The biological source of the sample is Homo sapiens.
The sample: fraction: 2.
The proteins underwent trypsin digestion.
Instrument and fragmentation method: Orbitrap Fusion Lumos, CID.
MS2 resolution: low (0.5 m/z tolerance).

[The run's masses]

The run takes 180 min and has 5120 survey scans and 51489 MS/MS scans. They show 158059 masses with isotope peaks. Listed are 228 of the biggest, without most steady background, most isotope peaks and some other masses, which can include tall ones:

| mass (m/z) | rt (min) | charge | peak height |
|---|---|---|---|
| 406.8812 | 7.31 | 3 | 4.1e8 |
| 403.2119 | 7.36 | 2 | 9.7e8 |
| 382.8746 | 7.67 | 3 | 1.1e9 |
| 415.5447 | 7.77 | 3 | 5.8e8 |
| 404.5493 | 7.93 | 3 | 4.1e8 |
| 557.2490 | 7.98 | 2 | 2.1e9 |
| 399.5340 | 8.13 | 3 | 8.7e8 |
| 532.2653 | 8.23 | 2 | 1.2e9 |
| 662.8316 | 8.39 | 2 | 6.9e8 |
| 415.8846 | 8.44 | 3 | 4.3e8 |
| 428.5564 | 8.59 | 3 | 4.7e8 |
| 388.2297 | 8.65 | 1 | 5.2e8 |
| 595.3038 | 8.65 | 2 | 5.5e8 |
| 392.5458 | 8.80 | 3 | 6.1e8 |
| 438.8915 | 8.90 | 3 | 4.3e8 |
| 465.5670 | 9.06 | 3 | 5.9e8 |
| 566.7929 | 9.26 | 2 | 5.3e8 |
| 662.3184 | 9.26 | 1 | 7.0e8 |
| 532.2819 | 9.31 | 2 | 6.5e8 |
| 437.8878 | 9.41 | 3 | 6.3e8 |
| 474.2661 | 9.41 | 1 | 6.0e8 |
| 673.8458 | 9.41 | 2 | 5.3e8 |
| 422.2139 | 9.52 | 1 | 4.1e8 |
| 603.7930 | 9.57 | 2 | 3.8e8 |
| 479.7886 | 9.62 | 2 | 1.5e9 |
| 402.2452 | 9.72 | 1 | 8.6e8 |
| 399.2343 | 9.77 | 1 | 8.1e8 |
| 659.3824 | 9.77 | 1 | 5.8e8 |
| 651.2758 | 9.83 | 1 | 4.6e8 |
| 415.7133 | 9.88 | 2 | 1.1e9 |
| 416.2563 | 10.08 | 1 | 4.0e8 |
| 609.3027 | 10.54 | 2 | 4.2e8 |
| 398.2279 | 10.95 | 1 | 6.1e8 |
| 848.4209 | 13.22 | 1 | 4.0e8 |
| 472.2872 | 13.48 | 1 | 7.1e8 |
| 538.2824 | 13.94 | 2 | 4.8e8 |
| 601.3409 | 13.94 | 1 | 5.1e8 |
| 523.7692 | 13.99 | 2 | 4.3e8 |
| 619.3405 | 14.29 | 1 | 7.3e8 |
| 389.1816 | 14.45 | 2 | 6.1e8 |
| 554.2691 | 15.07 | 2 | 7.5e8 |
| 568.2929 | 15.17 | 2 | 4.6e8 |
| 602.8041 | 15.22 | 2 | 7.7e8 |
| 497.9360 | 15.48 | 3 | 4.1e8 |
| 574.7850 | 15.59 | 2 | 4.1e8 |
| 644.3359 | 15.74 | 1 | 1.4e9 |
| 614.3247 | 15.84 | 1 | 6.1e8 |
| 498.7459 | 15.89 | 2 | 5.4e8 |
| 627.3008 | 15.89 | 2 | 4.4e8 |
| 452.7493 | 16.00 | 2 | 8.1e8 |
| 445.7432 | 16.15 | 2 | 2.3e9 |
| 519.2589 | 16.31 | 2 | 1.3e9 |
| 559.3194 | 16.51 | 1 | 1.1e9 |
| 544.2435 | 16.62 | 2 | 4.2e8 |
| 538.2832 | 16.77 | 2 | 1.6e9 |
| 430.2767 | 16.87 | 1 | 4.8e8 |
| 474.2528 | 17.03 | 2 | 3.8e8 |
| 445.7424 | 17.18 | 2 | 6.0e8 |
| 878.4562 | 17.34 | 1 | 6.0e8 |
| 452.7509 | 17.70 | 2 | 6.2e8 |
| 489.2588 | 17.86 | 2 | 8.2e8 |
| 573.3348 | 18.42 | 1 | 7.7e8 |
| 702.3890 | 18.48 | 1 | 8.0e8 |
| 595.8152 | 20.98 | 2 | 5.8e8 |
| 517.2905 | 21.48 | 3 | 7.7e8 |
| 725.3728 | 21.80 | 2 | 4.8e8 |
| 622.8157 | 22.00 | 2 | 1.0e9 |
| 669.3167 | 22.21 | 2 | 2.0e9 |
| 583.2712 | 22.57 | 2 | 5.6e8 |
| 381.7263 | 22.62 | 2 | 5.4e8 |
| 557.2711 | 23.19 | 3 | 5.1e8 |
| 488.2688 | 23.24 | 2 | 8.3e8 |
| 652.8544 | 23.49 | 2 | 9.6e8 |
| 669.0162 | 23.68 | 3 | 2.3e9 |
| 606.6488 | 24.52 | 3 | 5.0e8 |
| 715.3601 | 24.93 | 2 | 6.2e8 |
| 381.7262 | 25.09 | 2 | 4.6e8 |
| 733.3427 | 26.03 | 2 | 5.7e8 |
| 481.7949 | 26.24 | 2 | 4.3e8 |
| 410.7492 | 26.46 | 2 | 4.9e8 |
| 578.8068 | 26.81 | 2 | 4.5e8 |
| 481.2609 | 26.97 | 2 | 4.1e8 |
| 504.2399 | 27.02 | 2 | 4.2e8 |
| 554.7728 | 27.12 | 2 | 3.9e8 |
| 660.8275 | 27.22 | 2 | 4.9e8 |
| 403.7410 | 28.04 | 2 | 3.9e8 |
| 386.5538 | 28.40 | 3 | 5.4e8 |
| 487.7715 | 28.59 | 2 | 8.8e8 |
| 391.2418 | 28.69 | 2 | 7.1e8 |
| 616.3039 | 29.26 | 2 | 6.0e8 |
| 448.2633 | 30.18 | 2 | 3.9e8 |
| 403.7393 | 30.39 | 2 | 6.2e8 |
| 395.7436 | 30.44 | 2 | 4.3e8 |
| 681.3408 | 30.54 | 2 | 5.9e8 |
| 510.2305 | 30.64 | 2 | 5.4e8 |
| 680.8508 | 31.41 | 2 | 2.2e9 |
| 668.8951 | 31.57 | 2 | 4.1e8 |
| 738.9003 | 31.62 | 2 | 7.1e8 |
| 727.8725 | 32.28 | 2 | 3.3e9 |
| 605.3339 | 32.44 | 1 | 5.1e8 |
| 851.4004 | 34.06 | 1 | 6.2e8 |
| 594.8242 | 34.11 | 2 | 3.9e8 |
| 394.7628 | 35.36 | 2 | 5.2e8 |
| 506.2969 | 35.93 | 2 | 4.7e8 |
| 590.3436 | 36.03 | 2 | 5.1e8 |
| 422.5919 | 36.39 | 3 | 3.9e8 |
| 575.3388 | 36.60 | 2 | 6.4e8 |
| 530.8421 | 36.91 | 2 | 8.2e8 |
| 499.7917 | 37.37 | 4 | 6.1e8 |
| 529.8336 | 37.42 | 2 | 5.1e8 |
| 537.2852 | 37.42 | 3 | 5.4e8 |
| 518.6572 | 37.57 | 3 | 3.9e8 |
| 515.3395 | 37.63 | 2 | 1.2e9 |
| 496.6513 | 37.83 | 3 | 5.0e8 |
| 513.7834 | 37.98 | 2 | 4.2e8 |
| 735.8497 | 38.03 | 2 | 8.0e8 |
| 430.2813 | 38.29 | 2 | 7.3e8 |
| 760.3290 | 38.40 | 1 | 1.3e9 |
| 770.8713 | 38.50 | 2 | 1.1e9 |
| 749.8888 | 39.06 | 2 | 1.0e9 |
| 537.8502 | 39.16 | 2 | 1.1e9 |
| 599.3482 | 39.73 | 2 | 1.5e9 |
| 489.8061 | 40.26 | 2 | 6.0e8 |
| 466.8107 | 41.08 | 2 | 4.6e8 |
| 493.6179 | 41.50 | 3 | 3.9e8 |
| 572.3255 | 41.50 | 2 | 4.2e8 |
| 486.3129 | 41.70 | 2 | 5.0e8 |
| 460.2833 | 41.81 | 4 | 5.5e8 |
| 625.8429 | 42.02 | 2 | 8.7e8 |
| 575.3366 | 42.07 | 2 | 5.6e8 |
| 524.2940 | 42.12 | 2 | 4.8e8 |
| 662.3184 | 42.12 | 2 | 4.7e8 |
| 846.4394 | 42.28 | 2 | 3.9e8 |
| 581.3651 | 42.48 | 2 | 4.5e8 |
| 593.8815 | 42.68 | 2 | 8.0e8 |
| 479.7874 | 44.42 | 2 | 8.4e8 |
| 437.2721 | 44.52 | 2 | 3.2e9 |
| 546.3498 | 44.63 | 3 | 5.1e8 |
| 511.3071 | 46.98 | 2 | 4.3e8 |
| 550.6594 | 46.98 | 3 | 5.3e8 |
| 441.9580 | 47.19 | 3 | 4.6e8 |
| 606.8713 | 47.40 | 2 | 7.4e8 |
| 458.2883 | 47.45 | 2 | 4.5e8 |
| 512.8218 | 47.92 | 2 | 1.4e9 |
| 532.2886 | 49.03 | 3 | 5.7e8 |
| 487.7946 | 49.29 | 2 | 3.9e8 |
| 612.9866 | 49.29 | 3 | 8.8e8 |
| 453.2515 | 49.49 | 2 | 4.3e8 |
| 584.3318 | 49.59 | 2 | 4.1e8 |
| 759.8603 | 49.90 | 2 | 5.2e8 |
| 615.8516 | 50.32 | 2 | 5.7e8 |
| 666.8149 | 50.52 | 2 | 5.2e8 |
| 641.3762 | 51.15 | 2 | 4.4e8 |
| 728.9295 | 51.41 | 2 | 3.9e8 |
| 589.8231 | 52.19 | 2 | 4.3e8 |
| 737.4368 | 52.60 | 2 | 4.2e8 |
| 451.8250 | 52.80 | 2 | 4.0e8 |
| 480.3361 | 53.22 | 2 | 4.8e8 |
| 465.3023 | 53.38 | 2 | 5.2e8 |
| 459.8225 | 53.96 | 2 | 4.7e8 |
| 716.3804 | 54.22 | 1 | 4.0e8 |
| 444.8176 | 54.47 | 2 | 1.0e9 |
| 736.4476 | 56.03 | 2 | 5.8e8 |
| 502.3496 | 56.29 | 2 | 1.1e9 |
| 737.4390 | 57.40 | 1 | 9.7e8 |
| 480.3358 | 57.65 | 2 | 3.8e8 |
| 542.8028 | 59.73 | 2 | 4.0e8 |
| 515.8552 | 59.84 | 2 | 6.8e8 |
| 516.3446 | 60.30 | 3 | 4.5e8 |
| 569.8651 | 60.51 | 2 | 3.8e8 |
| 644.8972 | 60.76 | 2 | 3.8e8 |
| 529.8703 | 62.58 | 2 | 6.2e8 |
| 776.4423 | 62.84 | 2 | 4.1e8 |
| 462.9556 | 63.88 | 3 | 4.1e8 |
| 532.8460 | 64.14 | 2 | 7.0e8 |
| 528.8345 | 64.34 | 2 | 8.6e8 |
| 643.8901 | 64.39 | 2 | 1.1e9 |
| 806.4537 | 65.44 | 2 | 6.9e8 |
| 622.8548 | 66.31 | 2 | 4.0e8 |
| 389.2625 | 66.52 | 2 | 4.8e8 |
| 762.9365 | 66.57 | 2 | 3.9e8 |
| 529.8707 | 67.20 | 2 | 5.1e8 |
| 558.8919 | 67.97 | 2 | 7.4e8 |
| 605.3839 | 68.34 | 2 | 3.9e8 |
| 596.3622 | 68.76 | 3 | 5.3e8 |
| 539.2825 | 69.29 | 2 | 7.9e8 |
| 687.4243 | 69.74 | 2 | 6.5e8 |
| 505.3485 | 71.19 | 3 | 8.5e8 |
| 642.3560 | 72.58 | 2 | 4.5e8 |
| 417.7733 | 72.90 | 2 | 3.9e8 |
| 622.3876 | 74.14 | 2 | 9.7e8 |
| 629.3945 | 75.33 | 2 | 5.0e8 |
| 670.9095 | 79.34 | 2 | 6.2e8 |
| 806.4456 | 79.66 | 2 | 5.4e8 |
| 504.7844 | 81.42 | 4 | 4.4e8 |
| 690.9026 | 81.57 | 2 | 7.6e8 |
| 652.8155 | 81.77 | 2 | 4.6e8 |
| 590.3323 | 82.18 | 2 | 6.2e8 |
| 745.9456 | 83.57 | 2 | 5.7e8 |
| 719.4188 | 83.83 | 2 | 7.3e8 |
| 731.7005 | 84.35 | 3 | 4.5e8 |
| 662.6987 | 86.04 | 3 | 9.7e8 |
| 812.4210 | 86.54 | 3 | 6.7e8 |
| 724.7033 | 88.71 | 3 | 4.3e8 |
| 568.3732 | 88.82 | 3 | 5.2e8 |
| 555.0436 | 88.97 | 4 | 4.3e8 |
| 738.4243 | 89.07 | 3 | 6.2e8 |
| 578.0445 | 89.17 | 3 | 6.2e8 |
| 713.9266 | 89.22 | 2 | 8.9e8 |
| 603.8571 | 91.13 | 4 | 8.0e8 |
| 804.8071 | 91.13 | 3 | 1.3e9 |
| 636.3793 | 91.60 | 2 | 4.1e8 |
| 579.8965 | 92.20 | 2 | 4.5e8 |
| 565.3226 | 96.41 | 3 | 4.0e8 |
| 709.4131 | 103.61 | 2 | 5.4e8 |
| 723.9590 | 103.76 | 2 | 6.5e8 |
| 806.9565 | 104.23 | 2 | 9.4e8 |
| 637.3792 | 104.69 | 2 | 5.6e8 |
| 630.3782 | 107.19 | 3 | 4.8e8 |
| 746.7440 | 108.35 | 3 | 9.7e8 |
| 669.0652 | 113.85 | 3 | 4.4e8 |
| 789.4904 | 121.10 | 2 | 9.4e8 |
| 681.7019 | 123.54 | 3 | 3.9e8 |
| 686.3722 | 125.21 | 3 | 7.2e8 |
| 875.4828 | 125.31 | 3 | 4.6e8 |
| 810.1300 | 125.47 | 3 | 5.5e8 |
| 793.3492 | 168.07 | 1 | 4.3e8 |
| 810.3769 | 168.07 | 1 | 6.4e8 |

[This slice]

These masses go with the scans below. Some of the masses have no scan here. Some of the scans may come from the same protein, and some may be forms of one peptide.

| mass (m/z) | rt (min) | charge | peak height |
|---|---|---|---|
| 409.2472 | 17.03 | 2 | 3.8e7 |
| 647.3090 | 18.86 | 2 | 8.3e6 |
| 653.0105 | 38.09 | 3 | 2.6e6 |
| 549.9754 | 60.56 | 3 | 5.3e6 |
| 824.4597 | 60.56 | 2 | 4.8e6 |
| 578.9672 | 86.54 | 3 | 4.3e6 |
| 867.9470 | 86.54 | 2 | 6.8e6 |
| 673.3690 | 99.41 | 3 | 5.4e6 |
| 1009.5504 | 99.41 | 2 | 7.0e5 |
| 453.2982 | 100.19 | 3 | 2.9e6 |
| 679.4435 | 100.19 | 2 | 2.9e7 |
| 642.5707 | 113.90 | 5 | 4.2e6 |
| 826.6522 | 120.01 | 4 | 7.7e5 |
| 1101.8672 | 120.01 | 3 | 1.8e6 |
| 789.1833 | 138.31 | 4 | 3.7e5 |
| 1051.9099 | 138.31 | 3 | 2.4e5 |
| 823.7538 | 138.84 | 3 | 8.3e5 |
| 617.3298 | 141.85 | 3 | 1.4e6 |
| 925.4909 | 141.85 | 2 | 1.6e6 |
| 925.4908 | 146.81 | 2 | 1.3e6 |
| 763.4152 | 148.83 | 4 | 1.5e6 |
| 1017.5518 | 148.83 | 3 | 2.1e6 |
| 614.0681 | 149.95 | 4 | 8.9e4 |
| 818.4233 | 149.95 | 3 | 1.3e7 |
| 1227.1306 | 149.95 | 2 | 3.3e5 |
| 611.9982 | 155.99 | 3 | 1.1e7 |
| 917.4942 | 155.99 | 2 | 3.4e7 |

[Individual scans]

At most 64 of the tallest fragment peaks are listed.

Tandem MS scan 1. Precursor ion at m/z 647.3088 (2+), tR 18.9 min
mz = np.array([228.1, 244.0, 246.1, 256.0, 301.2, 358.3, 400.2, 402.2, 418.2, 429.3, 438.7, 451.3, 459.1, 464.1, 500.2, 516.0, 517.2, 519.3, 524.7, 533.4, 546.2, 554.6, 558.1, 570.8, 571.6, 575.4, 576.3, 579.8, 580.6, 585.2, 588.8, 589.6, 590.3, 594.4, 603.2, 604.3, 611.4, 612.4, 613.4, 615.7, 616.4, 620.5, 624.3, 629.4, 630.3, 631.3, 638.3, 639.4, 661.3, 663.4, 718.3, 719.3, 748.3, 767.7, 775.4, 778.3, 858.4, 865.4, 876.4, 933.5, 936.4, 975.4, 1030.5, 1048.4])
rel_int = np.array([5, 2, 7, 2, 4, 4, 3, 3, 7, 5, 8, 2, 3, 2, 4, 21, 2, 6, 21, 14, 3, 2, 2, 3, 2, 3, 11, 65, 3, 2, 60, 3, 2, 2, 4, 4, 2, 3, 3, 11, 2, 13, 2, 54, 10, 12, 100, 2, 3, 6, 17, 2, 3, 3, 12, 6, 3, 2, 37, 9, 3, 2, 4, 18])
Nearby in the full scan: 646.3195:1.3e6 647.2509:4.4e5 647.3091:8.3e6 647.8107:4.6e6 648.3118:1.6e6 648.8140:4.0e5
Proposed peptide: (tmt)-QASDSGTGDQV [98%]
From: Uncharacterized protein C3orf38 (C3orf38, Q5JPI3)
Annotated peaks: {"228.1": "y2-H2O+", "246.1": "y2+", "358.3": "b1+", "400.2": "y4-H2O+", "418.2": "y4+", "429.3": "b2+", "519.3": "y5+", "576.3": "y6+", "603.2": "a4+", "613.4": "b4-H2O+", "631.3": "b4+", "638.3": "prec-H2O++", "663.4": "y7+", "718.3": "b5+", "719.3": "b5+ isotope", "775.4": "b6+", "778.3": "y8+", "858.4": "b7-H2O+", "865.4": "y9+", "876.4": "b7+", "933.5": "b8+", "936.4": "y10+", "1030.5": "b9-H2O+", "1048.4": "b9+"}

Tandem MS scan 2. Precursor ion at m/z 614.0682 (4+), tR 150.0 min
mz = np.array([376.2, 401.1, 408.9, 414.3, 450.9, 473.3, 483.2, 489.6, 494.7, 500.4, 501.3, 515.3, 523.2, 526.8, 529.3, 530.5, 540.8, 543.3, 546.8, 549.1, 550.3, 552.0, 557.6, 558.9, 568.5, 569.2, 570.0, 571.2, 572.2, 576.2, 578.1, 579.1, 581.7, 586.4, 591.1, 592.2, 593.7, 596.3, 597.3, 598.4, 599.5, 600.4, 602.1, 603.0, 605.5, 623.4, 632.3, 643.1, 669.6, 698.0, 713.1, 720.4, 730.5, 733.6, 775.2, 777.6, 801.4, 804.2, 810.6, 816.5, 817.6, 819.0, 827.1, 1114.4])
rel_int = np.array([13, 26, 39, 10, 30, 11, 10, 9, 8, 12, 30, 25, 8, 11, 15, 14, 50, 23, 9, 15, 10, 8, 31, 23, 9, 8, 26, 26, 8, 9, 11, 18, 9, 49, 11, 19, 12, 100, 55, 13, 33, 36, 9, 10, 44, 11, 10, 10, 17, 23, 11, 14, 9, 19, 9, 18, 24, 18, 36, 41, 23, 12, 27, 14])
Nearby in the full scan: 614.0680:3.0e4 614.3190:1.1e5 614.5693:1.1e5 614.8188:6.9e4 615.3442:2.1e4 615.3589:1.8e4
Proposed peptide: (tmt)-NPSAMAVESFMATAPFVQIGR [99%]
From: Transmembrane protein 43 (TMEM43, Q9BTV4)
Annotated peaks: {"408.9": "y7++", "473.3": "y4+", "494.7": "y9++", "500.4": "a3+", "596.3": "y11++", "599.5": "b4+", "632.3": "b10++", "669.6": "y12++", "698.0": "b11++", "713.1": "y13++", "730.5": "b5+", "733.6": "b12++", "777.6": "y14++", "801.4": "b6+", "810.6": "b14-H2O++", "816.5": "y7+", "817.6": "y7+ isotope", "827.1": "y15++"}

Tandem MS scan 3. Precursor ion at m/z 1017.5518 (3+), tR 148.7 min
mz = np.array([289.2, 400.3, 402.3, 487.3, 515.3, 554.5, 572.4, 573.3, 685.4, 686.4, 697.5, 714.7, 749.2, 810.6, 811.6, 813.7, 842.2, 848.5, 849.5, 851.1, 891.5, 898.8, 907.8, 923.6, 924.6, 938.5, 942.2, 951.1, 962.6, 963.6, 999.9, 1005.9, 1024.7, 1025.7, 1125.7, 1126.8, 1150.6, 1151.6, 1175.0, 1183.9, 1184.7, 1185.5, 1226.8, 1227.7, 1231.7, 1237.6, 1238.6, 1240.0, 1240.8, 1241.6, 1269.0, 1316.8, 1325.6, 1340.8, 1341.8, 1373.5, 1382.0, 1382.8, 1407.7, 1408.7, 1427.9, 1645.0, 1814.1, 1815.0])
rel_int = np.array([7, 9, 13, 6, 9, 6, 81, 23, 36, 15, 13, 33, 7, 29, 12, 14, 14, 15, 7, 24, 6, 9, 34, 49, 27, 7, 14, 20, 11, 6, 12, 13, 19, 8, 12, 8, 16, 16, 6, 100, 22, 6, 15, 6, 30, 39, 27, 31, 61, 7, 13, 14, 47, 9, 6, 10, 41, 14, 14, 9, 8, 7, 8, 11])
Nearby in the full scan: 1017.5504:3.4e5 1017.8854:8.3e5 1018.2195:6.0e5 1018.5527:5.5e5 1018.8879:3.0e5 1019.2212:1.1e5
Proposed peptide: (tmt)-AVSPLLLTTTNSSEGLSMGNYIGLINR [99%]
From: Interferon-induced, double-stranded RNA-activated protein kinase (EIF2AK2, P19525)
Annotated peaks: {"289.2": "y2+", "400.3": "b2+", "402.3": "y3+", "487.3": "b3+", "515.3": "y4+", "572.4": "y5+", "573.3": "y5+ isotope", "685.4": "y6+", "686.4": "y6+ isotope", "697.5": "b5+", "714.7": "b12++", "749.2": "b13-H2O++", "810.6": "b6+", "811.6": "b6+ isotope", "813.7": "b14-H2O++", "842.2": "b15-H2O++", "848.5": "y7+", "849.5": "y7+ isotope", "851.1": "b15++", "898.8": "b16-H2O++", "907.8": "b16++", "923.6": "b7+", "924.6": "b7+ isotope", "942.2": "b17-H2O++", "951.1": "b17++", "962.6": "y8+", "1024.7": "b8+", "1025.7": "b8+ isotope", "1125.7": "b9+", "1126.8": "b9+ isotope", "1150.6": "y10+", "1183.9": "b21++", "1226.8": "b10+", "1227.7": "b10+ isotope", "1237.6": "y11+", "1238.6": "y11+ isotope", "1240.0": "b22++", "1269.0": "b23++", "1325.6": "b24++", "1340.8": "b11+", "1341.8": "b11+ isotope", "1382.0": "b25++", "1407.7": "y13+", "1408.7": "y13+ isotope", "1427.9": "b12+", "1814.1": "b16+"}

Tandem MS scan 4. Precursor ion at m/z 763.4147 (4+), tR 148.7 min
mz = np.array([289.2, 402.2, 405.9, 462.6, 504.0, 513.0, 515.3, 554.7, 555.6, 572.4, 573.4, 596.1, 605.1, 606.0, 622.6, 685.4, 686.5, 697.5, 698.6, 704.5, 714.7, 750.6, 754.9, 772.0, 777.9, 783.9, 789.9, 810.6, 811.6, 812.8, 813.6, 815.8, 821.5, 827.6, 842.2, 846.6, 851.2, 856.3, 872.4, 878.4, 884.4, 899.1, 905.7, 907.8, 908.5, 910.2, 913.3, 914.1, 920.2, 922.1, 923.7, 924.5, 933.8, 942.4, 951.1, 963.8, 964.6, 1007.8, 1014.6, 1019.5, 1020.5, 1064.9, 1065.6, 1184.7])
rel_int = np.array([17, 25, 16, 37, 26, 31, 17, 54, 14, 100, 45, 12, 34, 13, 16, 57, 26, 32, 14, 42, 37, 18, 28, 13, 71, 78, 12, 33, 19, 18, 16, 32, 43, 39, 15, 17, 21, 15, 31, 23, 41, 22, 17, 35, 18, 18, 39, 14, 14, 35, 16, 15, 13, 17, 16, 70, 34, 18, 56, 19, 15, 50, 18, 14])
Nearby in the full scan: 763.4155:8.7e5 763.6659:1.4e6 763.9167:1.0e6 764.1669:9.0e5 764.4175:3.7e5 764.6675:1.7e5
The same neutral mass as scan 3, in a different charge state and at about the same time. The peaks in common include scan 3's b15++, b16++, b17++, y2+, y3+, y4+, y5+ and y6+.
Proposed peptide: (tmt)-AVSPLLLTTTNSSEGLSMGNYIGLINR [99%]
From: Interferon-induced, double-stranded RNA-activated protein kinase (EIF2AK2, P19525)
Annotated peaks: {"289.2": "y2+", "402.2": "y3+", "515.3": "y4+", "572.4": "y5+", "573.4": "y5+ isotope", "685.4": "y6+", "686.5": "y6+ isotope", "697.5": "b5+", "698.6": "b5+ isotope", "704.5": "y13++", "810.6": "b6+", "811.6": "b6+ isotope", "842.2": "b15-H2O++", "851.2": "b15++", "856.3": "y16++", "907.8": "b16++", "913.3": "y17++", "923.7": "b7+", "951.1": "b17++", "963.8": "y18++", "1019.5": "y9+", "1020.5": "y9+ isotope", "1064.9": "y20++"}

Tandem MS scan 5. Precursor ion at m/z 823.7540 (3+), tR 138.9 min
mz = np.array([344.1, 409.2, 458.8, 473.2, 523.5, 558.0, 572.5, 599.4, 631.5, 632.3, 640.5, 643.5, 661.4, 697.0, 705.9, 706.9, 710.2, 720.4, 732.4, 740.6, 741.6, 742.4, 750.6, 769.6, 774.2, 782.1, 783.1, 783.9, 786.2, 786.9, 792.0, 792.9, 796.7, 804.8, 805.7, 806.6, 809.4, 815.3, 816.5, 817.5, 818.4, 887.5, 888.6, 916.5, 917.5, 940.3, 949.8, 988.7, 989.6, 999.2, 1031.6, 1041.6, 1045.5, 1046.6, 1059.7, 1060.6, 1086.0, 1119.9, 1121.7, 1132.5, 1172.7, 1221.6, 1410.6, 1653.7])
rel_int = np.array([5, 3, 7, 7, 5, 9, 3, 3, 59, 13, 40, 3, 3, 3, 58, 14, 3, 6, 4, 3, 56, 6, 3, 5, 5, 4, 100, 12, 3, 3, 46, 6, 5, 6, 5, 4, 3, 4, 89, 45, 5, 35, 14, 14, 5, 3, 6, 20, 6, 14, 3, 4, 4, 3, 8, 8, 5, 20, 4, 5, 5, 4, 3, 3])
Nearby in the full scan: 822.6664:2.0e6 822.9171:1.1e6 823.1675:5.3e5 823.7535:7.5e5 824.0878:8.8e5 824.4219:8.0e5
Against scan 2, the neutral mass is about 16.00 Da heavier. Shared peaks include scan 2's b4+, y4+ and y7+. Shifted by that mass, divided by the ion's charge: that scan's b10++ to 640.5, b11++ to 705.9, b12++ to 741.6.
Proposed peptide: (tmt)-NPSAM(ox)AVESFMATAPFVQIGR [99%]
From: Transmembrane protein 43 (TMEM43, Q9BTV4)
Annotated peaks: {"344.1": "b1+", "473.2": "y4+", "558.0": "b9-H2O++", "572.5": "y5+", "599.4": "b4+", "631.5": "b10-H2O++", "640.5": "b10++", "697.0": "b11-H2O++", "705.9": "b11++", "732.4": "b12-H2O++", "741.6": "b12++", "783.1": "b13-H2O++", "792.0": "b13++", "816.5": "y7+", "887.5": "y8+", "916.5": "b7+", "917.5": "b7+ isotope", "988.7": "y9+", "989.6": "y9+ isotope", "999.2": "b17++", "1041.6": "y10-H2O+", "1045.5": "b8+", "1046.6": "b8+ isotope", "1059.7": "y10+", "1119.9": "b19++", "1132.5": "b9+", "1172.7": "y11-H2O+", "1410.6": "b11+", "1653.7": "b14+"}

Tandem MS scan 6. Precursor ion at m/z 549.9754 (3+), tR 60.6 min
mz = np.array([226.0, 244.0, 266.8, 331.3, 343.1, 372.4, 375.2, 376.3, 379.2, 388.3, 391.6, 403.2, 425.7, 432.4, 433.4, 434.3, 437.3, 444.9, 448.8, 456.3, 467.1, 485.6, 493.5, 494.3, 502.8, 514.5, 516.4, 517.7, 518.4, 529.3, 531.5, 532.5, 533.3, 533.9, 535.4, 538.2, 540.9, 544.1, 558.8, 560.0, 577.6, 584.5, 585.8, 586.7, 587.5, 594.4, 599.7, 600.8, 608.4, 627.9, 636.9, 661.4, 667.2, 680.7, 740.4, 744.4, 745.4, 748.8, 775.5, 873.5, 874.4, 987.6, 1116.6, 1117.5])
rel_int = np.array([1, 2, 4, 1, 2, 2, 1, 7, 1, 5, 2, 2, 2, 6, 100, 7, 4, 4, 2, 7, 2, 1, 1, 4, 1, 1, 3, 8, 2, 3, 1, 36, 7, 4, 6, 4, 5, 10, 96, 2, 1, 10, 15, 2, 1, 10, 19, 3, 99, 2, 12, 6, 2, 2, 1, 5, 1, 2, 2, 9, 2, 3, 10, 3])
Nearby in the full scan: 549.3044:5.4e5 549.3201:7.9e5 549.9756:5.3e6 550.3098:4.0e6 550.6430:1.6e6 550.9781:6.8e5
Proposed peptide: (tmt)-LIQC(cam)ENEVGK(tmt) [99%]
From: Nonsense-mediated mRNA decay factor SMG7 (SMG7, Q92540)
Annotated peaks: {"266.8": "y3++", "376.3": "y1+", "388.3": "y5++", "433.4": "y2+", "434.3": "y2+ isotope", "437.3": "b5++", "456.3": "b2+", "494.3": "b6++", "532.5": "y3+", "544.1": "prec-H2O+++", "558.8": "b7++", "584.5": "b3+", "599.7": "b8-H2O++ or b8-NH3++", "608.4": "b8++", "627.9": "b9-H2O++", "636.9": "b9++", "661.4": "y4+", "744.4": "b4+", "745.4": "b4+ isotope", "775.5": "y5+", "873.5": "b5+", "874.4": "b5+ isotope", "987.6": "b6+", "1116.6": "b7+", "1117.5": "b7+ isotope"}

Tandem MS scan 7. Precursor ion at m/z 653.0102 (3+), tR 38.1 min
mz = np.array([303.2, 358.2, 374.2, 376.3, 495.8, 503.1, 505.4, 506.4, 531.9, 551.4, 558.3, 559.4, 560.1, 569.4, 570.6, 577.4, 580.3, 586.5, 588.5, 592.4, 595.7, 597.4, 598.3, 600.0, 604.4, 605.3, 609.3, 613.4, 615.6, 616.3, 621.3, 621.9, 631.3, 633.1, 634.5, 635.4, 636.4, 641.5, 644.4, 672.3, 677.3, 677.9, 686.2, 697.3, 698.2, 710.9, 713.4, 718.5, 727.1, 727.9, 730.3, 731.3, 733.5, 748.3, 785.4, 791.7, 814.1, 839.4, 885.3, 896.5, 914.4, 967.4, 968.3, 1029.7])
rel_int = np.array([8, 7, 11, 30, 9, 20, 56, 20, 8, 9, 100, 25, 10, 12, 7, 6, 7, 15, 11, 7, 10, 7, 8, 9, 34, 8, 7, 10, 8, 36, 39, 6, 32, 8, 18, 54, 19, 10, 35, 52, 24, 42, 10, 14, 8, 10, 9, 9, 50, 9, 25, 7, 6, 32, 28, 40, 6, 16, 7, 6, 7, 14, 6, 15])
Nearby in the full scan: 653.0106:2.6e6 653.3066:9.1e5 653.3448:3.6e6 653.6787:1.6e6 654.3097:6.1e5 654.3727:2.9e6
Proposed peptide: QLQQAQAAGAEQEVEK(tmt) [99%]
From: Flap endonuclease 1 (FEN1, P39748)
Annotated peaks: {"376.3": "y1+", "495.8": "y6++", "505.4": "y2+", "506.4": "y2+ isotope", "560.1": "y8++", "569.4": "b5+", "586.5": "y9-H2O++ or y3-H2O+", "595.7": "y9++", "604.4": "y3+", "605.3": "y3+ isotope", "621.9": "y10-H2O++", "631.3": "y10++", "677.3": "b13++", "697.3": "b6+", "698.2": "b6+ isotope", "727.1": "b14++", "730.3": "y12++", "733.5": "y4+", "791.7": "b15++", "839.4": "b8+", "896.5": "b9+", "967.4": "b10+", "968.3": "b10+ isotope"}

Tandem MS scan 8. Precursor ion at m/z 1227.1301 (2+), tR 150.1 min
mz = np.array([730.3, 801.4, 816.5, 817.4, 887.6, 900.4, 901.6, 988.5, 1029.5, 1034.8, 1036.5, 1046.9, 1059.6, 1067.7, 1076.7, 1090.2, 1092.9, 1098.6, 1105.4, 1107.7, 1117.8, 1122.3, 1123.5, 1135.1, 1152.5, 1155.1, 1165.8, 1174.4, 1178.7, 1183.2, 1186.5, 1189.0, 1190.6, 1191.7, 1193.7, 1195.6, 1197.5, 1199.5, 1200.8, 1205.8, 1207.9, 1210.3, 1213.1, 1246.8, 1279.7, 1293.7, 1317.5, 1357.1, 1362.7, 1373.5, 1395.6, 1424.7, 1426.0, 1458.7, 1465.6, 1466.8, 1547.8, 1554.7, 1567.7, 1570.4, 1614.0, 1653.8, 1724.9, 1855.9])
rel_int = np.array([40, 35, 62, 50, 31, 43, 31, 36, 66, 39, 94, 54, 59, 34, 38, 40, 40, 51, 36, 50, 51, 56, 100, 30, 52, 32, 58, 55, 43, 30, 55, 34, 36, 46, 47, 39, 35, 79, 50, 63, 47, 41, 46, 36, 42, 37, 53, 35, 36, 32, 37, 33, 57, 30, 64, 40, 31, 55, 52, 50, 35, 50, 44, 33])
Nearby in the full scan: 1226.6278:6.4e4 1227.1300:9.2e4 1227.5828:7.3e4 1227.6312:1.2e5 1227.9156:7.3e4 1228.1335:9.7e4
Same neutral mass as scan 2, at another charge and at about the same time. The peaks in common include scan 2's b5+, b6+ and y7+.
Proposed peptide: (tmt)-NPSAMAVESFMATAPFVQIGR [90%]
From: Transmembrane protein 43 (TMEM43, Q9BTV4)
Annotated peaks: {"730.3": "b5+", "801.4": "b6+", "816.5": "y7+", "887.6": "y8+", "900.4": "b7+", "901.6": "b7+ isotope", "988.5": "y9+", "1029.5": "b8+", "1059.6": "y10+", "1098.6": "b9-H2O+", "1190.6": "y11+", "1424.7": "y13+"}

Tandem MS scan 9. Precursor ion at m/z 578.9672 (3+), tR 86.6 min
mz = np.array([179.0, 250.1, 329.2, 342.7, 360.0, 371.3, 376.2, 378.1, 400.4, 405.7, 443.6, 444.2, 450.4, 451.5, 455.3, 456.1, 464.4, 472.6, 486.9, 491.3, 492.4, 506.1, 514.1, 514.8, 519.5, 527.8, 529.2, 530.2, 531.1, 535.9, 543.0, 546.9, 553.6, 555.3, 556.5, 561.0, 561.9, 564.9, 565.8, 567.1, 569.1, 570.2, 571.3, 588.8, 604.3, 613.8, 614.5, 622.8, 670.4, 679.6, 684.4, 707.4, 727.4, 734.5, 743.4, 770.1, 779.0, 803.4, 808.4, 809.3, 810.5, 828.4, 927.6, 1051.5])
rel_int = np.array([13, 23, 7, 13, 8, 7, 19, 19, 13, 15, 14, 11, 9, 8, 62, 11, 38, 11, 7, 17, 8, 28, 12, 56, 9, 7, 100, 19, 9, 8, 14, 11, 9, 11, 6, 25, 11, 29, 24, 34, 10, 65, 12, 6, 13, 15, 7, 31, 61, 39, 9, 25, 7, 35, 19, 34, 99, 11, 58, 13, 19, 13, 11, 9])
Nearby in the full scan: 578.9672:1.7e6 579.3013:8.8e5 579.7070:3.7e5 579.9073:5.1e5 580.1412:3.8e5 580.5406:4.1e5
Proposed peptide: (tmt)-VNQIGSVTESLQAC(cam) [90%] or (tmt)-VNQIGSVTESIQAC(cam) [5%]
From: Alpha-enolase (ENO1, P06733) (or a close relative)
Annotated peaks under the best match: {"179.0": "y1+", "250.1": "y2+", "329.2": "b1+", "371.3": "b5++", "378.1": "y3+", "455.3": "b7-H2O++", "464.4": "b7++", "491.3": "y4+", "506.1": "b8-H2O++", "514.8": "b8++", "622.8": "b10++", "670.4": "b11-H2O++", "679.6": "b11++", "684.4": "b4+", "707.4": "y6+", "734.5": "b12-H2O++", "743.4": "b12++", "770.1": "b13-H2O++", "779.0": "b13++", "808.4": "y7+", "809.3": "y7+ isotope", "810.5": "b6-H2O+", "828.4": "b6+", "927.6": "b7+", "1051.5": "y10+"}

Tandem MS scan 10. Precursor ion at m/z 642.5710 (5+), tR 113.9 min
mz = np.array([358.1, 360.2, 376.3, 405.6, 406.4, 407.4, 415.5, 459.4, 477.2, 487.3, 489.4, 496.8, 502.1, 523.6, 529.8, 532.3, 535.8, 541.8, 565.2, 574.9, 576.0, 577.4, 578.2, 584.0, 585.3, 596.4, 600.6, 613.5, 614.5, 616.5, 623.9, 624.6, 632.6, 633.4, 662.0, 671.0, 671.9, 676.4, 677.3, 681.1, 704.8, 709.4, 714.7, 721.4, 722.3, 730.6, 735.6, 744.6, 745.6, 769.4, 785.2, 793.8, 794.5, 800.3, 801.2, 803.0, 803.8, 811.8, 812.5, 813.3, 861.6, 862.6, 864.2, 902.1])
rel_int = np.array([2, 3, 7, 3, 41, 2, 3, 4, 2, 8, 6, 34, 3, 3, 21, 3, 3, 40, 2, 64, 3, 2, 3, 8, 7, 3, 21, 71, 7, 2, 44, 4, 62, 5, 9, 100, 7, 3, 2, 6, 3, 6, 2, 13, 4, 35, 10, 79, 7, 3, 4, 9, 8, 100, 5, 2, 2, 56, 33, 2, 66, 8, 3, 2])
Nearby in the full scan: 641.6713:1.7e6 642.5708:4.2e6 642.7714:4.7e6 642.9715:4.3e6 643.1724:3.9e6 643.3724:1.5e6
Proposed peptide: (tmt)-MMEN(deam)GIK(tmt)PVYVFDGK(tmt)PPQLK(tmt) [80%] or something unlisted [20%]
From: Flap endonuclease 1 (FEN1, P39748), if the peptide is right
Annotated peaks: {"376.3": "y1+", "406.4": "y5++", "489.4": "y2+", "529.8": "y10+++", "584.0": "y11+++", "613.5": "y7++", "632.6": "b7++", "671.0": "y8++", "721.4": "b9-H2O++", "730.6": "b9++", "744.6": "y9++", "811.8": "b10++ or y5+", "861.6": "b11++"}

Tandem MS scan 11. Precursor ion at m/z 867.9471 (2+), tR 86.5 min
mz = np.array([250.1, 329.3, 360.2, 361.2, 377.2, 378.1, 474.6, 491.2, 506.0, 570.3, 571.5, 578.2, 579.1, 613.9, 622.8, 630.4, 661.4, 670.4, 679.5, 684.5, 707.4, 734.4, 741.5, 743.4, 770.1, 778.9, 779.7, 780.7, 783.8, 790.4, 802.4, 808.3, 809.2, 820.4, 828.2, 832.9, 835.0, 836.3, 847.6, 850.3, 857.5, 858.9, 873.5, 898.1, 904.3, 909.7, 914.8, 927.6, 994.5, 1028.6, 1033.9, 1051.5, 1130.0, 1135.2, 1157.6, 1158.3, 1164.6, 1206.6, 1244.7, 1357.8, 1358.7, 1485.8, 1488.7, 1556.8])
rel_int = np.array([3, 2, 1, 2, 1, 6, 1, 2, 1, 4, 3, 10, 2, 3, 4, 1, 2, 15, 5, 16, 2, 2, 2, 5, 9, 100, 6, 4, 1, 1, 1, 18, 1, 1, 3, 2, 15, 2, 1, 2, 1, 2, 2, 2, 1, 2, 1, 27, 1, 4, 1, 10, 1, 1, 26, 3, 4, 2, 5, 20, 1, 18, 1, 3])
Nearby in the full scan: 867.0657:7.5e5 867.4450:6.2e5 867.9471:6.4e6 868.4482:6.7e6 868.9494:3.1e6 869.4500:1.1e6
The same neutral mass as scan 9, at another charge and at about the same time. The peaks in common include scan 9's b4+, b7+, y2+, y3+, y4+, y6+, y7+ and y10+.
Proposed peptide: (tmt)-VNQIGSVTESLQAC(cam) [90%] or (tmt)-VNQIGSVTESIQAC(cam) [5%]
From: Alpha-enolase (ENO1, P06733) (or a close relative)
Annotated peaks under the best match: {"250.1": "y2+", "378.1": "y3+", "491.2": "y4+", "578.2": "y5+", "579.1": "y5+ isotope", "684.5": "b4+", "707.4": "y6+", "808.3": "y7+", "809.2": "y7+ isotope", "909.7": "b7-H2O+", "927.6": "b7+", "1028.6": "b8+", "1051.5": "y10+", "1157.6": "b9+", "1164.6": "y11+", "1244.7": "b10+", "1357.8": "b11+", "1358.7": "b11+ isotope", "1485.8": "b12+", "1556.8": "b13+"}

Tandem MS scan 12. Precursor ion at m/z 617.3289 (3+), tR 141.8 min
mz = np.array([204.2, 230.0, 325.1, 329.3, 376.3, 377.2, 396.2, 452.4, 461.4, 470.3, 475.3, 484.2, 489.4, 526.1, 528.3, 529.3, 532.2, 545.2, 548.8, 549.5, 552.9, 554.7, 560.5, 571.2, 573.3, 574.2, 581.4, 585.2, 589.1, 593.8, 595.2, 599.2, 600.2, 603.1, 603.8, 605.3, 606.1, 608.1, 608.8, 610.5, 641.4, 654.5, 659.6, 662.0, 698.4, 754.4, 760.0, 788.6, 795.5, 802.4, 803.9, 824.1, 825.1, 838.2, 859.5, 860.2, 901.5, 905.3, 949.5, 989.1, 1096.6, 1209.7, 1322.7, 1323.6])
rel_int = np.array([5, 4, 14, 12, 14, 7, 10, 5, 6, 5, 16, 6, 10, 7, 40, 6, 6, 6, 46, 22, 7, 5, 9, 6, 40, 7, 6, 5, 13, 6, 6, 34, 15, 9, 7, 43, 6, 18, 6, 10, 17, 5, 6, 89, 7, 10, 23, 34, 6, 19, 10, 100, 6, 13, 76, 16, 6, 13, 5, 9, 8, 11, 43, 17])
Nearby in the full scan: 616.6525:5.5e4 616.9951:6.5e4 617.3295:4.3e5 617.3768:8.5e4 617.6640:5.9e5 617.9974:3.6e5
Proposed peptide: (tmt)-LAMQEFM(ox)ILPVGAAN [90%]
From: Alpha-enolase (ENO1, P06733)
Annotated peaks: {"204.2": "y2+", "396.2": "b2-H2O+", "475.3": "b6++", "528.3": "y6+", "529.3": "y6+ isotope", "545.2": "b3+", "548.8": "b7++", "605.3": "b8++", "641.4": "y7+", "662.0": "b9++", "754.4": "y8+", "760.0": "b11++", "788.6": "b12++", "802.4": "b5+", "824.1": "b13++", "859.5": "b14++", "901.5": "y9+", "949.5": "b6+", "1096.6": "b7+", "1209.7": "b8+", "1322.7": "b9+", "1323.6": "b9+ isotope"}

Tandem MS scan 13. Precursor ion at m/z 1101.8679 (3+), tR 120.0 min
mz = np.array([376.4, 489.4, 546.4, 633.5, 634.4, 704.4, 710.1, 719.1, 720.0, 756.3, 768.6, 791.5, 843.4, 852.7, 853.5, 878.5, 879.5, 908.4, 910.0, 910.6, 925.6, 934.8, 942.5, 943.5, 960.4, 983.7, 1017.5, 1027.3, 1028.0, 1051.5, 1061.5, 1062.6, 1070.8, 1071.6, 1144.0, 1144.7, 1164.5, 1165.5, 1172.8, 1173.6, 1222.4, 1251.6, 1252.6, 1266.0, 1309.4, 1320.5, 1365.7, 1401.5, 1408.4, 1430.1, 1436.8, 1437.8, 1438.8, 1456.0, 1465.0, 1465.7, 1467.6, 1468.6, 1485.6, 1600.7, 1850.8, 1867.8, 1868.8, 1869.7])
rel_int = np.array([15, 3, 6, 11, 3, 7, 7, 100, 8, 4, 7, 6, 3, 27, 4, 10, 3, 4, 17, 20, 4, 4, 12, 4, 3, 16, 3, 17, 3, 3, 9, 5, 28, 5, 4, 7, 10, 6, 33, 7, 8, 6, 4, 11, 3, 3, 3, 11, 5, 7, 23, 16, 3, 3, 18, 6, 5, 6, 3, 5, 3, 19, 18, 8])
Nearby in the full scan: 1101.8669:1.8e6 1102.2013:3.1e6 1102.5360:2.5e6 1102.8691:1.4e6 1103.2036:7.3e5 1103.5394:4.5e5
Proposed peptide: (ac)-ASASSGPSSSVGFSSFDPAVPSC(cam)TLSSASGIK(tmt) [99%]
From: Isoform 2 of Phosphatidylinositol 4-phosphate 5-kinase type-1 alpha (PIP5K1A, Q99755-2)
Annotated peaks: {"376.4": "y1+", "489.4": "y2+", "546.4": "y3+", "633.5": "y4+", "634.4": "y4+ isotope", "704.4": "y5+", "719.1": "y12++", "756.3": "b9-H2O+", "768.6": "y13++", "791.5": "y6+", "852.7": "y15++", "878.5": "y7+", "879.5": "y7+ isotope", "910.0": "y16++", "925.6": "b20-H2O++", "942.5": "b11-H2O+", "943.5": "b11-H2O+ isotope", "960.4": "b11+", "983.7": "y17++", "1017.5": "b12+", "1027.3": "y18++", "1061.5": "y19-H2O++", "1070.8": "y19++", "1144.0": "y20++", "1164.5": "b13+", "1165.5": "b13+ isotope", "1172.8": "y21++", "1222.4": "y22++", "1251.6": "b14+", "1266.0": "y23++", "1309.4": "y24++", "1320.5": "b15-H2O+", "1401.5": "y26++", "1436.8": "y12+", "1437.8": "y12+ isotope", "1465.0": "b31++ or y28-NH3++", "1467.6": "b16-H2O+", "1485.6": "b16+", "1600.7": "b17+", "1867.8": "b20+", "1868.8": "b20+ isotope"}

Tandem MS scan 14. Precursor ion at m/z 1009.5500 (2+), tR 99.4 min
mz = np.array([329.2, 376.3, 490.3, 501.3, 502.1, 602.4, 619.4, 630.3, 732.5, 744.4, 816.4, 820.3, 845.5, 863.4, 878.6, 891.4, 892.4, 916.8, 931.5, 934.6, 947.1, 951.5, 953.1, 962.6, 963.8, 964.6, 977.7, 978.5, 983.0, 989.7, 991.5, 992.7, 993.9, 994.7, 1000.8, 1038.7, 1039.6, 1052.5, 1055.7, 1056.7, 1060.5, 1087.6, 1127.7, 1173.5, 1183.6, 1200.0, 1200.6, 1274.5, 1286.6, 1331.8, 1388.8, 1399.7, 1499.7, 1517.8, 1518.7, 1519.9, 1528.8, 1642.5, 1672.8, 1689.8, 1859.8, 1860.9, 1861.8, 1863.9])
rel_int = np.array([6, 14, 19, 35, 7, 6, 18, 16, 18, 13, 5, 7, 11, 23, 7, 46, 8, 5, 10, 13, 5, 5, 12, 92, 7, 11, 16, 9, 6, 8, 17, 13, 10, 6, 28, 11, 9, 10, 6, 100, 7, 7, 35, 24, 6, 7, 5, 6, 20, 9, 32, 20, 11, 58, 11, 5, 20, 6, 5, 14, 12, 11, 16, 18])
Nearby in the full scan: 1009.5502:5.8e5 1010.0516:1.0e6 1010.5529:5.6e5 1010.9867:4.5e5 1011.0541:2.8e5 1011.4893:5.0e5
Proposed peptide: (tmt)-VGDEGGFAPNILENK(tmt) [99%]
From: Alpha-enolase (ENO1, P06733)
Annotated peaks: {"329.2": "b1+", "376.3": "y1+", "490.3": "y2+", "501.3": "b3+", "502.1": "b3+ isotope", "619.4": "y3+", "630.3": "b4+", "732.5": "y4+", "744.4": "b6+", "845.5": "y5+", "863.4": "a7+", "891.4": "b7+", "892.4": "b7+ isotope", "962.6": "b8+", "963.8": "b8+ isotope", "1000.8": "prec-H2O++", "1056.7": "y7+", "1127.7": "y8+", "1173.5": "b10+", "1286.6": "b11+", "1331.8": "y10+", "1388.8": "y11+", "1399.7": "b12+", "1517.8": "y12+", "1518.7": "y12+ isotope", "1528.8": "b13+", "1672.8": "y14-NH3+", "1689.8": "y14+"}

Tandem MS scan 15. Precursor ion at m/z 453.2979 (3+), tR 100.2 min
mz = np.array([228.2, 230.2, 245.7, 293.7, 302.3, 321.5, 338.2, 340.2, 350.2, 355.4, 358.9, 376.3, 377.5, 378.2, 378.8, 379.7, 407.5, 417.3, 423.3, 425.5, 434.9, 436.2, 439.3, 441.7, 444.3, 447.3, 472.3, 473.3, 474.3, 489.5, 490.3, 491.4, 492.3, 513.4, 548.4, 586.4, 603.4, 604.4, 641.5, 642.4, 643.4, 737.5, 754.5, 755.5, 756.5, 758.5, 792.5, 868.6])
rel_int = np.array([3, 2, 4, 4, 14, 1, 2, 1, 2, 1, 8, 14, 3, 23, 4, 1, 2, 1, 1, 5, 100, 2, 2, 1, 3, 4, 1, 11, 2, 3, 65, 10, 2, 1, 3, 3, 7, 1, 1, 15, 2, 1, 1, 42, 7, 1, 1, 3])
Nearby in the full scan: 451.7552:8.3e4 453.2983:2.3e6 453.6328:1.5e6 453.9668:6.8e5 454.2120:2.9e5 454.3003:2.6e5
Proposed peptide: (tmt)-LAVEILNK(tmt) [99%]
From: Interferon-induced, double-stranded RNA-activated protein kinase (EIF2AK2, P19525)
Annotated peaks: {"245.7": "y2++", "302.3": "y3++", "358.9": "y4++", "376.3": "y1+", "377.5": "y1+ isotope", "378.2": "b5++", "434.9": "b6++", "473.3": "y2-NH3+ or y6++", "490.3": "y2+", "491.4": "y2+ isotope", "586.4": "y3-NH3+", "603.4": "y3+", "604.4": "y3+ isotope", "642.4": "b4+", "643.4": "b4+ isotope", "755.5": "b5+", "756.5": "b5+ isotope", "868.6": "b6+"}

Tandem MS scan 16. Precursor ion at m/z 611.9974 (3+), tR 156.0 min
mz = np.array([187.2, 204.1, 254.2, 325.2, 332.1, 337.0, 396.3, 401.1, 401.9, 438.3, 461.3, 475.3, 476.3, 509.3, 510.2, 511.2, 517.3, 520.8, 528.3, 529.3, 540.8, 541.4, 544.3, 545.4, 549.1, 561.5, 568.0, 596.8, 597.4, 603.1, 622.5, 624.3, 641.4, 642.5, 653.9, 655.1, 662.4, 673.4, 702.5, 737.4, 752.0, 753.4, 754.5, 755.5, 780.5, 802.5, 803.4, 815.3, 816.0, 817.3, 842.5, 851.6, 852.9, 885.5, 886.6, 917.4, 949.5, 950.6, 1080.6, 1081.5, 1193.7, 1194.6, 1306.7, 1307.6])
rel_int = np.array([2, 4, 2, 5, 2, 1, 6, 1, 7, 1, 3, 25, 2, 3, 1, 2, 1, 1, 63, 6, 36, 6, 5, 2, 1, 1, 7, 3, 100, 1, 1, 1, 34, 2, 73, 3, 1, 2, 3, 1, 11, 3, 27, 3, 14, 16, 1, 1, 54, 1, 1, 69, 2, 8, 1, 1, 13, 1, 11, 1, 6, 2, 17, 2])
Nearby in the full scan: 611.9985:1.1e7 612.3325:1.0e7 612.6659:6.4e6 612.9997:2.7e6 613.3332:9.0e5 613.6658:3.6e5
Relative to scan 12, the neutral mass is about 15.99 Da lighter. The peaks in common include that scan's b5+, b6+, b6++, y2+, y6+, y7+ and y8+. Shifted by that mass, divided by the ion's charge: that scan's b7+ to 1080.6, b7++ to 540.8, b8+ to 1193.7, b8++ to 597.4, b9+ to 1306.7.
Proposed peptide: (tmt)-LAMQEFMILPVGAAN [99%]
From: Alpha-enolase (ENO1, P06733)
Annotated peaks: {"204.1": "y2+", "396.3": "b2-H2O+", "401.9": "b5++", "475.3": "b6++", "528.3": "y6+", "529.3": "y6+ isotope", "540.8": "b7++", "597.4": "b8++", "641.4": "y7+", "642.5": "y7+ isotope", "653.9": "b9++", "702.5": "b10++", "752.0": "b11++", "754.5": "y8+", "755.5": "y8+ isotope", "780.5": "b12++", "802.5": "b5+", "803.4": "b5+ isotope", "816.0": "b13++", "851.6": "b14++", "885.5": "y9+", "886.6": "y9+ isotope", "949.5": "b6+", "950.6": "b6+ isotope", "1080.6": "b7+", "1081.5": "b7+ isotope", "1193.7": "b8+", "1194.6": "b8+ isotope", "1306.7": "b9+", "1307.6": "b9+ isotope"}

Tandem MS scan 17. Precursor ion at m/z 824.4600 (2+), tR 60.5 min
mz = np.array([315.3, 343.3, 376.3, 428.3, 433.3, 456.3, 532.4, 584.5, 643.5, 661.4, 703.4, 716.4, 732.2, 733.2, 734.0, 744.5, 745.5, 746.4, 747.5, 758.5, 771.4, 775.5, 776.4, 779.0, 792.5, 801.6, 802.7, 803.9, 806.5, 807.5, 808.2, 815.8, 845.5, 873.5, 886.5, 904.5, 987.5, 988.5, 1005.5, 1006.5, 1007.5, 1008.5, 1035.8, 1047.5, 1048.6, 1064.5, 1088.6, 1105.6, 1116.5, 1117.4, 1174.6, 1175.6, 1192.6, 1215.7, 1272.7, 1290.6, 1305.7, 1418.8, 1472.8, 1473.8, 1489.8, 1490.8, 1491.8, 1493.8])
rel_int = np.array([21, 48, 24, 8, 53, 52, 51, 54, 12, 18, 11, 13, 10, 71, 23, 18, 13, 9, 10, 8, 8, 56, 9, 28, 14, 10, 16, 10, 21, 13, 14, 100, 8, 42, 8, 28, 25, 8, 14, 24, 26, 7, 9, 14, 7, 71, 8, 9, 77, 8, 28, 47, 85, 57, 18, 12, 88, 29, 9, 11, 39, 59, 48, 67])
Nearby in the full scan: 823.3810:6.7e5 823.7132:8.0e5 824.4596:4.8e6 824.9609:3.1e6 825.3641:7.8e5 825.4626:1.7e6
The same neutral mass as scan 6, at another charge and at about the same time. Shared peaks include scan 6's b5+, b6+, b7+, y1+, y2+, y3+, y4+ and y5+.
Proposed peptide: (tmt)-LIQC(cam)ENEVGK(tmt) [99%]
From: Nonsense-mediated mRNA decay factor SMG7 (SMG7, Q92540)
Annotated peaks: {"315.3": "a1+", "343.3": "b1+", "376.3": "y1+", "428.3": "a2+", "433.3": "y2+", "456.3": "b2+", "532.4": "y3+", "584.5": "b3+", "643.5": "y4-H2O+", "661.4": "y4+", "716.4": "a4+", "744.5": "b4+", "758.5": "y5-NH3+", "775.5": "y5+", "776.4": "y5+ isotope", "815.8": "prec-H2O++", "845.5": "a5+", "873.5": "b5+", "886.5": "y6-H2O+", "904.5": "y6+", "987.5": "b6+", "988.5": "b6+ isotope", "1047.5": "y7-NH3+", "1048.6": "y7-NH3+ isotope", "1064.5": "y7+", "1088.6": "a7+", "1116.5": "b7+", "1117.4": "b7+ isotope", "1174.6": "y8-H2O+", "1175.6": "y8-NH3+", "1192.6": "y8+", "1215.7": "b8+", "1272.7": "b9+", "1305.7": "y9+"}

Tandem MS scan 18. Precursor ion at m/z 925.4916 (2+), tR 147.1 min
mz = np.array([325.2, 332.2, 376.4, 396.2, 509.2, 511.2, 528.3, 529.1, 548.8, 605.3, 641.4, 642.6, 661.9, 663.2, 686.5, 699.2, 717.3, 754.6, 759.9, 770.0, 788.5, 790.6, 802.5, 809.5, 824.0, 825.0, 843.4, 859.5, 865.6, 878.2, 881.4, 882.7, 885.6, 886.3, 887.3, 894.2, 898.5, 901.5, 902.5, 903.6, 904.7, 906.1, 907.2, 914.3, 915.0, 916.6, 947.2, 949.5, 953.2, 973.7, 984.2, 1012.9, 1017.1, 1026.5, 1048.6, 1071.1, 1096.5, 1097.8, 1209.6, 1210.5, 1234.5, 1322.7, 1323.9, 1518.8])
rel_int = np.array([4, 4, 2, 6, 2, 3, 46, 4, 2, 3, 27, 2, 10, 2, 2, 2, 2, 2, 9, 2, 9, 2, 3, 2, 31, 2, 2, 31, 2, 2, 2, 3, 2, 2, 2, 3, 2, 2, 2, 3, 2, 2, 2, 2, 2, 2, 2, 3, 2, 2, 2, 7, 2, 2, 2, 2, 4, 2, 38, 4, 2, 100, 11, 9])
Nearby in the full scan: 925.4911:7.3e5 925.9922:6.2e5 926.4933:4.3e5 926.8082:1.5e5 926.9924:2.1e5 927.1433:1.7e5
The same neutral mass as scan 12, at another charge, but 5 min later. Recurring here: scan 12's b5+, b6+, b7+, b8+, b9+, y6+ and y7+.
Proposed peptide: (tmt)-LAMQEFM(ox)ILPVGAAN [90%]
From: Alpha-enolase (ENO1, P06733)
Annotated peaks: {"332.2": "y4+", "396.2": "b2-H2O+", "511.2": "y6-NH3+", "528.3": "y6+", "529.1": "y6+ isotope", "641.4": "y7+", "642.6": "y7+ isotope", "802.5": "b5+", "916.6": "prec-H2O++", "949.5": "b6+", "1048.6": "y10+", "1096.5": "b7+", "1209.6": "b8+", "1210.5": "b8+ isotope", "1322.7": "b9+", "1323.9": "b9+ isotope", "1518.8": "b11+"}

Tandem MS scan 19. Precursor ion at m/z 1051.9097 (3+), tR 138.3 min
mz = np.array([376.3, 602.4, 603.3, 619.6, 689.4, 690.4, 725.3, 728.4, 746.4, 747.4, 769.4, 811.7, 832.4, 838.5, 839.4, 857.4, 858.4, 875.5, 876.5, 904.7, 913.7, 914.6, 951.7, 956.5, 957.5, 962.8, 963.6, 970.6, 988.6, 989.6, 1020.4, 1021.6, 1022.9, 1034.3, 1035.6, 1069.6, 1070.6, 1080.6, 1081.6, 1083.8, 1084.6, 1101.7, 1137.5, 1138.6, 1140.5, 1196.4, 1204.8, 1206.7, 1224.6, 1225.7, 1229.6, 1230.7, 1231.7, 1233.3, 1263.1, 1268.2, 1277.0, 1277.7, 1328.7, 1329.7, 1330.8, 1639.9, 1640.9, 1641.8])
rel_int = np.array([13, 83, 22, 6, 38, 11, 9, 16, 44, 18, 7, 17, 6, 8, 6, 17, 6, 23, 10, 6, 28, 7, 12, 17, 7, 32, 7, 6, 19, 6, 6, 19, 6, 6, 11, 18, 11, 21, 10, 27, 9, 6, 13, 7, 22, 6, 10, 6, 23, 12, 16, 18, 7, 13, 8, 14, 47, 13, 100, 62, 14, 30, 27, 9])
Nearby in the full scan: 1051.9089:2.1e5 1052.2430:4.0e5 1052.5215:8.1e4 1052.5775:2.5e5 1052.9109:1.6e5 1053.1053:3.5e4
Proposed peptide: (tmt)-VVQEGDVLC(cam)VPTIGQVEILEGSPEK(tmt) [99%]
From: Peroxisomal ATPase PEX6 (PEX6, Q13608)
Annotated peaks: {"376.3": "y1+", "602.4": "y3+", "603.3": "y3+ isotope", "689.4": "y4+", "690.4": "y4+ isotope", "725.3": "b5-NH3+", "728.4": "y5-H2O+", "746.4": "y5+", "747.4": "y5+ isotope", "811.7": "b13-H2O++", "857.4": "b6+", "858.4": "b6+ isotope", "875.5": "y6+", "876.5": "y6+ isotope", "913.7": "y15++", "956.5": "b7+", "957.5": "b7+ isotope", "962.8": "b16++", "970.6": "y7-H2O+", "988.6": "y7+", "989.6": "y7+ isotope", "1034.3": "y17-H2O++", "1069.6": "b8+", "1070.6": "b8+ isotope", "1083.8": "b18++", "1101.7": "y8+", "1140.5": "b19++ or y19-H2O++", "1204.8": "b20++", "1206.7": "y20++", "1224.6": "b21-H2O++ or b21-NH3++", "1229.6": "b9+", "1230.7": "y9+", "1231.7": "y9+ isotope", "1233.3": "b21++", "1277.0": "b22++", "1328.7": "b10+", "1329.7": "y10+", "1330.8": "y10+ isotope", "1639.9": "b13+", "1640.9": "b13+ isotope"}

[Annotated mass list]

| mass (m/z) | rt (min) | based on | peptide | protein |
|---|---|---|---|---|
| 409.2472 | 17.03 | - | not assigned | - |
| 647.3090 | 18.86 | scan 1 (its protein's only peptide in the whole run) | (tmt)-QASDSGTGDQV | C3orf38 (rests on one peptide) |
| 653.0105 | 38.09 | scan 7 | QLQQAQAAGAEQEVEK(tmt) | FEN1 |
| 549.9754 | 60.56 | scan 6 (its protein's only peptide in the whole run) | (tmt)-LIQC(cam)ENEVGK(tmt) | SMG7 (rests on one peptide) |
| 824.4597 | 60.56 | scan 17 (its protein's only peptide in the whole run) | (tmt)-LIQC(cam)ENEVGK(tmt) | SMG7 (rests on one peptide) |
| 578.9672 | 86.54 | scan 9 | (tmt)-VNQIGSVTESLQAC(cam) | ENO1 (or a close relative) |
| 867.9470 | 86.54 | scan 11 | (tmt)-VNQIGSVTESLQAC(cam) | ENO1 (or a close relative) |
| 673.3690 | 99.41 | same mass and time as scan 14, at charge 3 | (tmt)-VGDEGGFAPNILENK(tmt) | ENO1 |
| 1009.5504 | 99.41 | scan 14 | (tmt)-VGDEGGFAPNILENK(tmt) | ENO1 |
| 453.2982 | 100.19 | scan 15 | (tmt)-LAVEILNK(tmt) | EIF2AK2 |
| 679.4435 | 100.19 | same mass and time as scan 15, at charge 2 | (tmt)-LAVEILNK(tmt) | EIF2AK2 |
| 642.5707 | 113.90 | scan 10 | (tmt)-MMEN(deam)GIK(tmt)PVYVFDGK(tmt)PPQLK(tmt) (uncertain) | FEN1, if the peptide is right |
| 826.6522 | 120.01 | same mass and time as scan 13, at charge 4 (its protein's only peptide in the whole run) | (ac)-ASASSGPSSSVGFSSFDPAVPSC(cam)TLSSASGIK(tmt) | PIP5K1A (rests on one peptide) |
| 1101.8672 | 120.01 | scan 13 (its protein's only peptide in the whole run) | (ac)-ASASSGPSSSVGFSSFDPAVPSC(cam)TLSSASGIK(tmt) | PIP5K1A (rests on one peptide) |
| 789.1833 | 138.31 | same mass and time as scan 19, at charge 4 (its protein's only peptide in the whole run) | (tmt)-VVQEGDVLC(cam)VPTIGQVEILEGSPEK(tmt) | PEX6 (rests on one peptide) |
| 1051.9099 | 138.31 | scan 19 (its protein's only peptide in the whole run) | (tmt)-VVQEGDVLC(cam)VPTIGQVEILEGSPEK(tmt) | PEX6 (rests on one peptide) |
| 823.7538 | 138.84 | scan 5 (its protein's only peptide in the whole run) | (tmt)-NPSAM(ox)AVESFMATAPFVQIGR | TMEM43 (rests on one peptide) |
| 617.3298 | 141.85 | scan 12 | (tmt)-LAMQEFM(ox)ILPVGAAN | ENO1 |
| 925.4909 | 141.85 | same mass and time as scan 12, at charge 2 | (tmt)-LAMQEFM(ox)ILPVGAAN | ENO1 |
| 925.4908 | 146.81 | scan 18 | (tmt)-LAMQEFM(ox)ILPVGAAN | ENO1 |
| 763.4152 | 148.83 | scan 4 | (tmt)-AVSPLLLTTTNSSEGLSMGNYIGLINR | EIF2AK2 |
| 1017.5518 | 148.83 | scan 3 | (tmt)-AVSPLLLTTTNSSEGLSMGNYIGLINR | EIF2AK2 |
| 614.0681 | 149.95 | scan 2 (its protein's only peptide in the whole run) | (tmt)-NPSAMAVESFMATAPFVQIGR | TMEM43 (rests on one peptide) |
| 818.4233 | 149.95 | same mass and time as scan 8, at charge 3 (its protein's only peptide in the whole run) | (tmt)-NPSAMAVESFMATAPFVQIGR | TMEM43 (rests on one peptide) |
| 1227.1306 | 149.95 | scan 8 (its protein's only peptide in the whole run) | (tmt)-NPSAMAVESFMATAPFVQIGR | TMEM43 (rests on one peptide) |
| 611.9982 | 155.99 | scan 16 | (tmt)-LAMQEFMILPVGAAN | ENO1 |
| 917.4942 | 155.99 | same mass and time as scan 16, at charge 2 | (tmt)-LAMQEFMILPVGAAN | ENO1 |

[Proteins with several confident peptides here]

- Scans 3, 4 and 15: 2 peptides of Interferon-induced, double-stranded RNA-activated protein kinase (EIF2AK2, P19525). These scans cover residues 70-77 and 81-107 of its 551 residues.
- Scans 9, 11, 12, 14, 16 and 18: 3 peptides of Alpha-enolase (ENO1, P06733). These scans cover residues 163-177, 207-221 and 344-357 of its 434 residues. 1 of the peptides could also come from a close relative.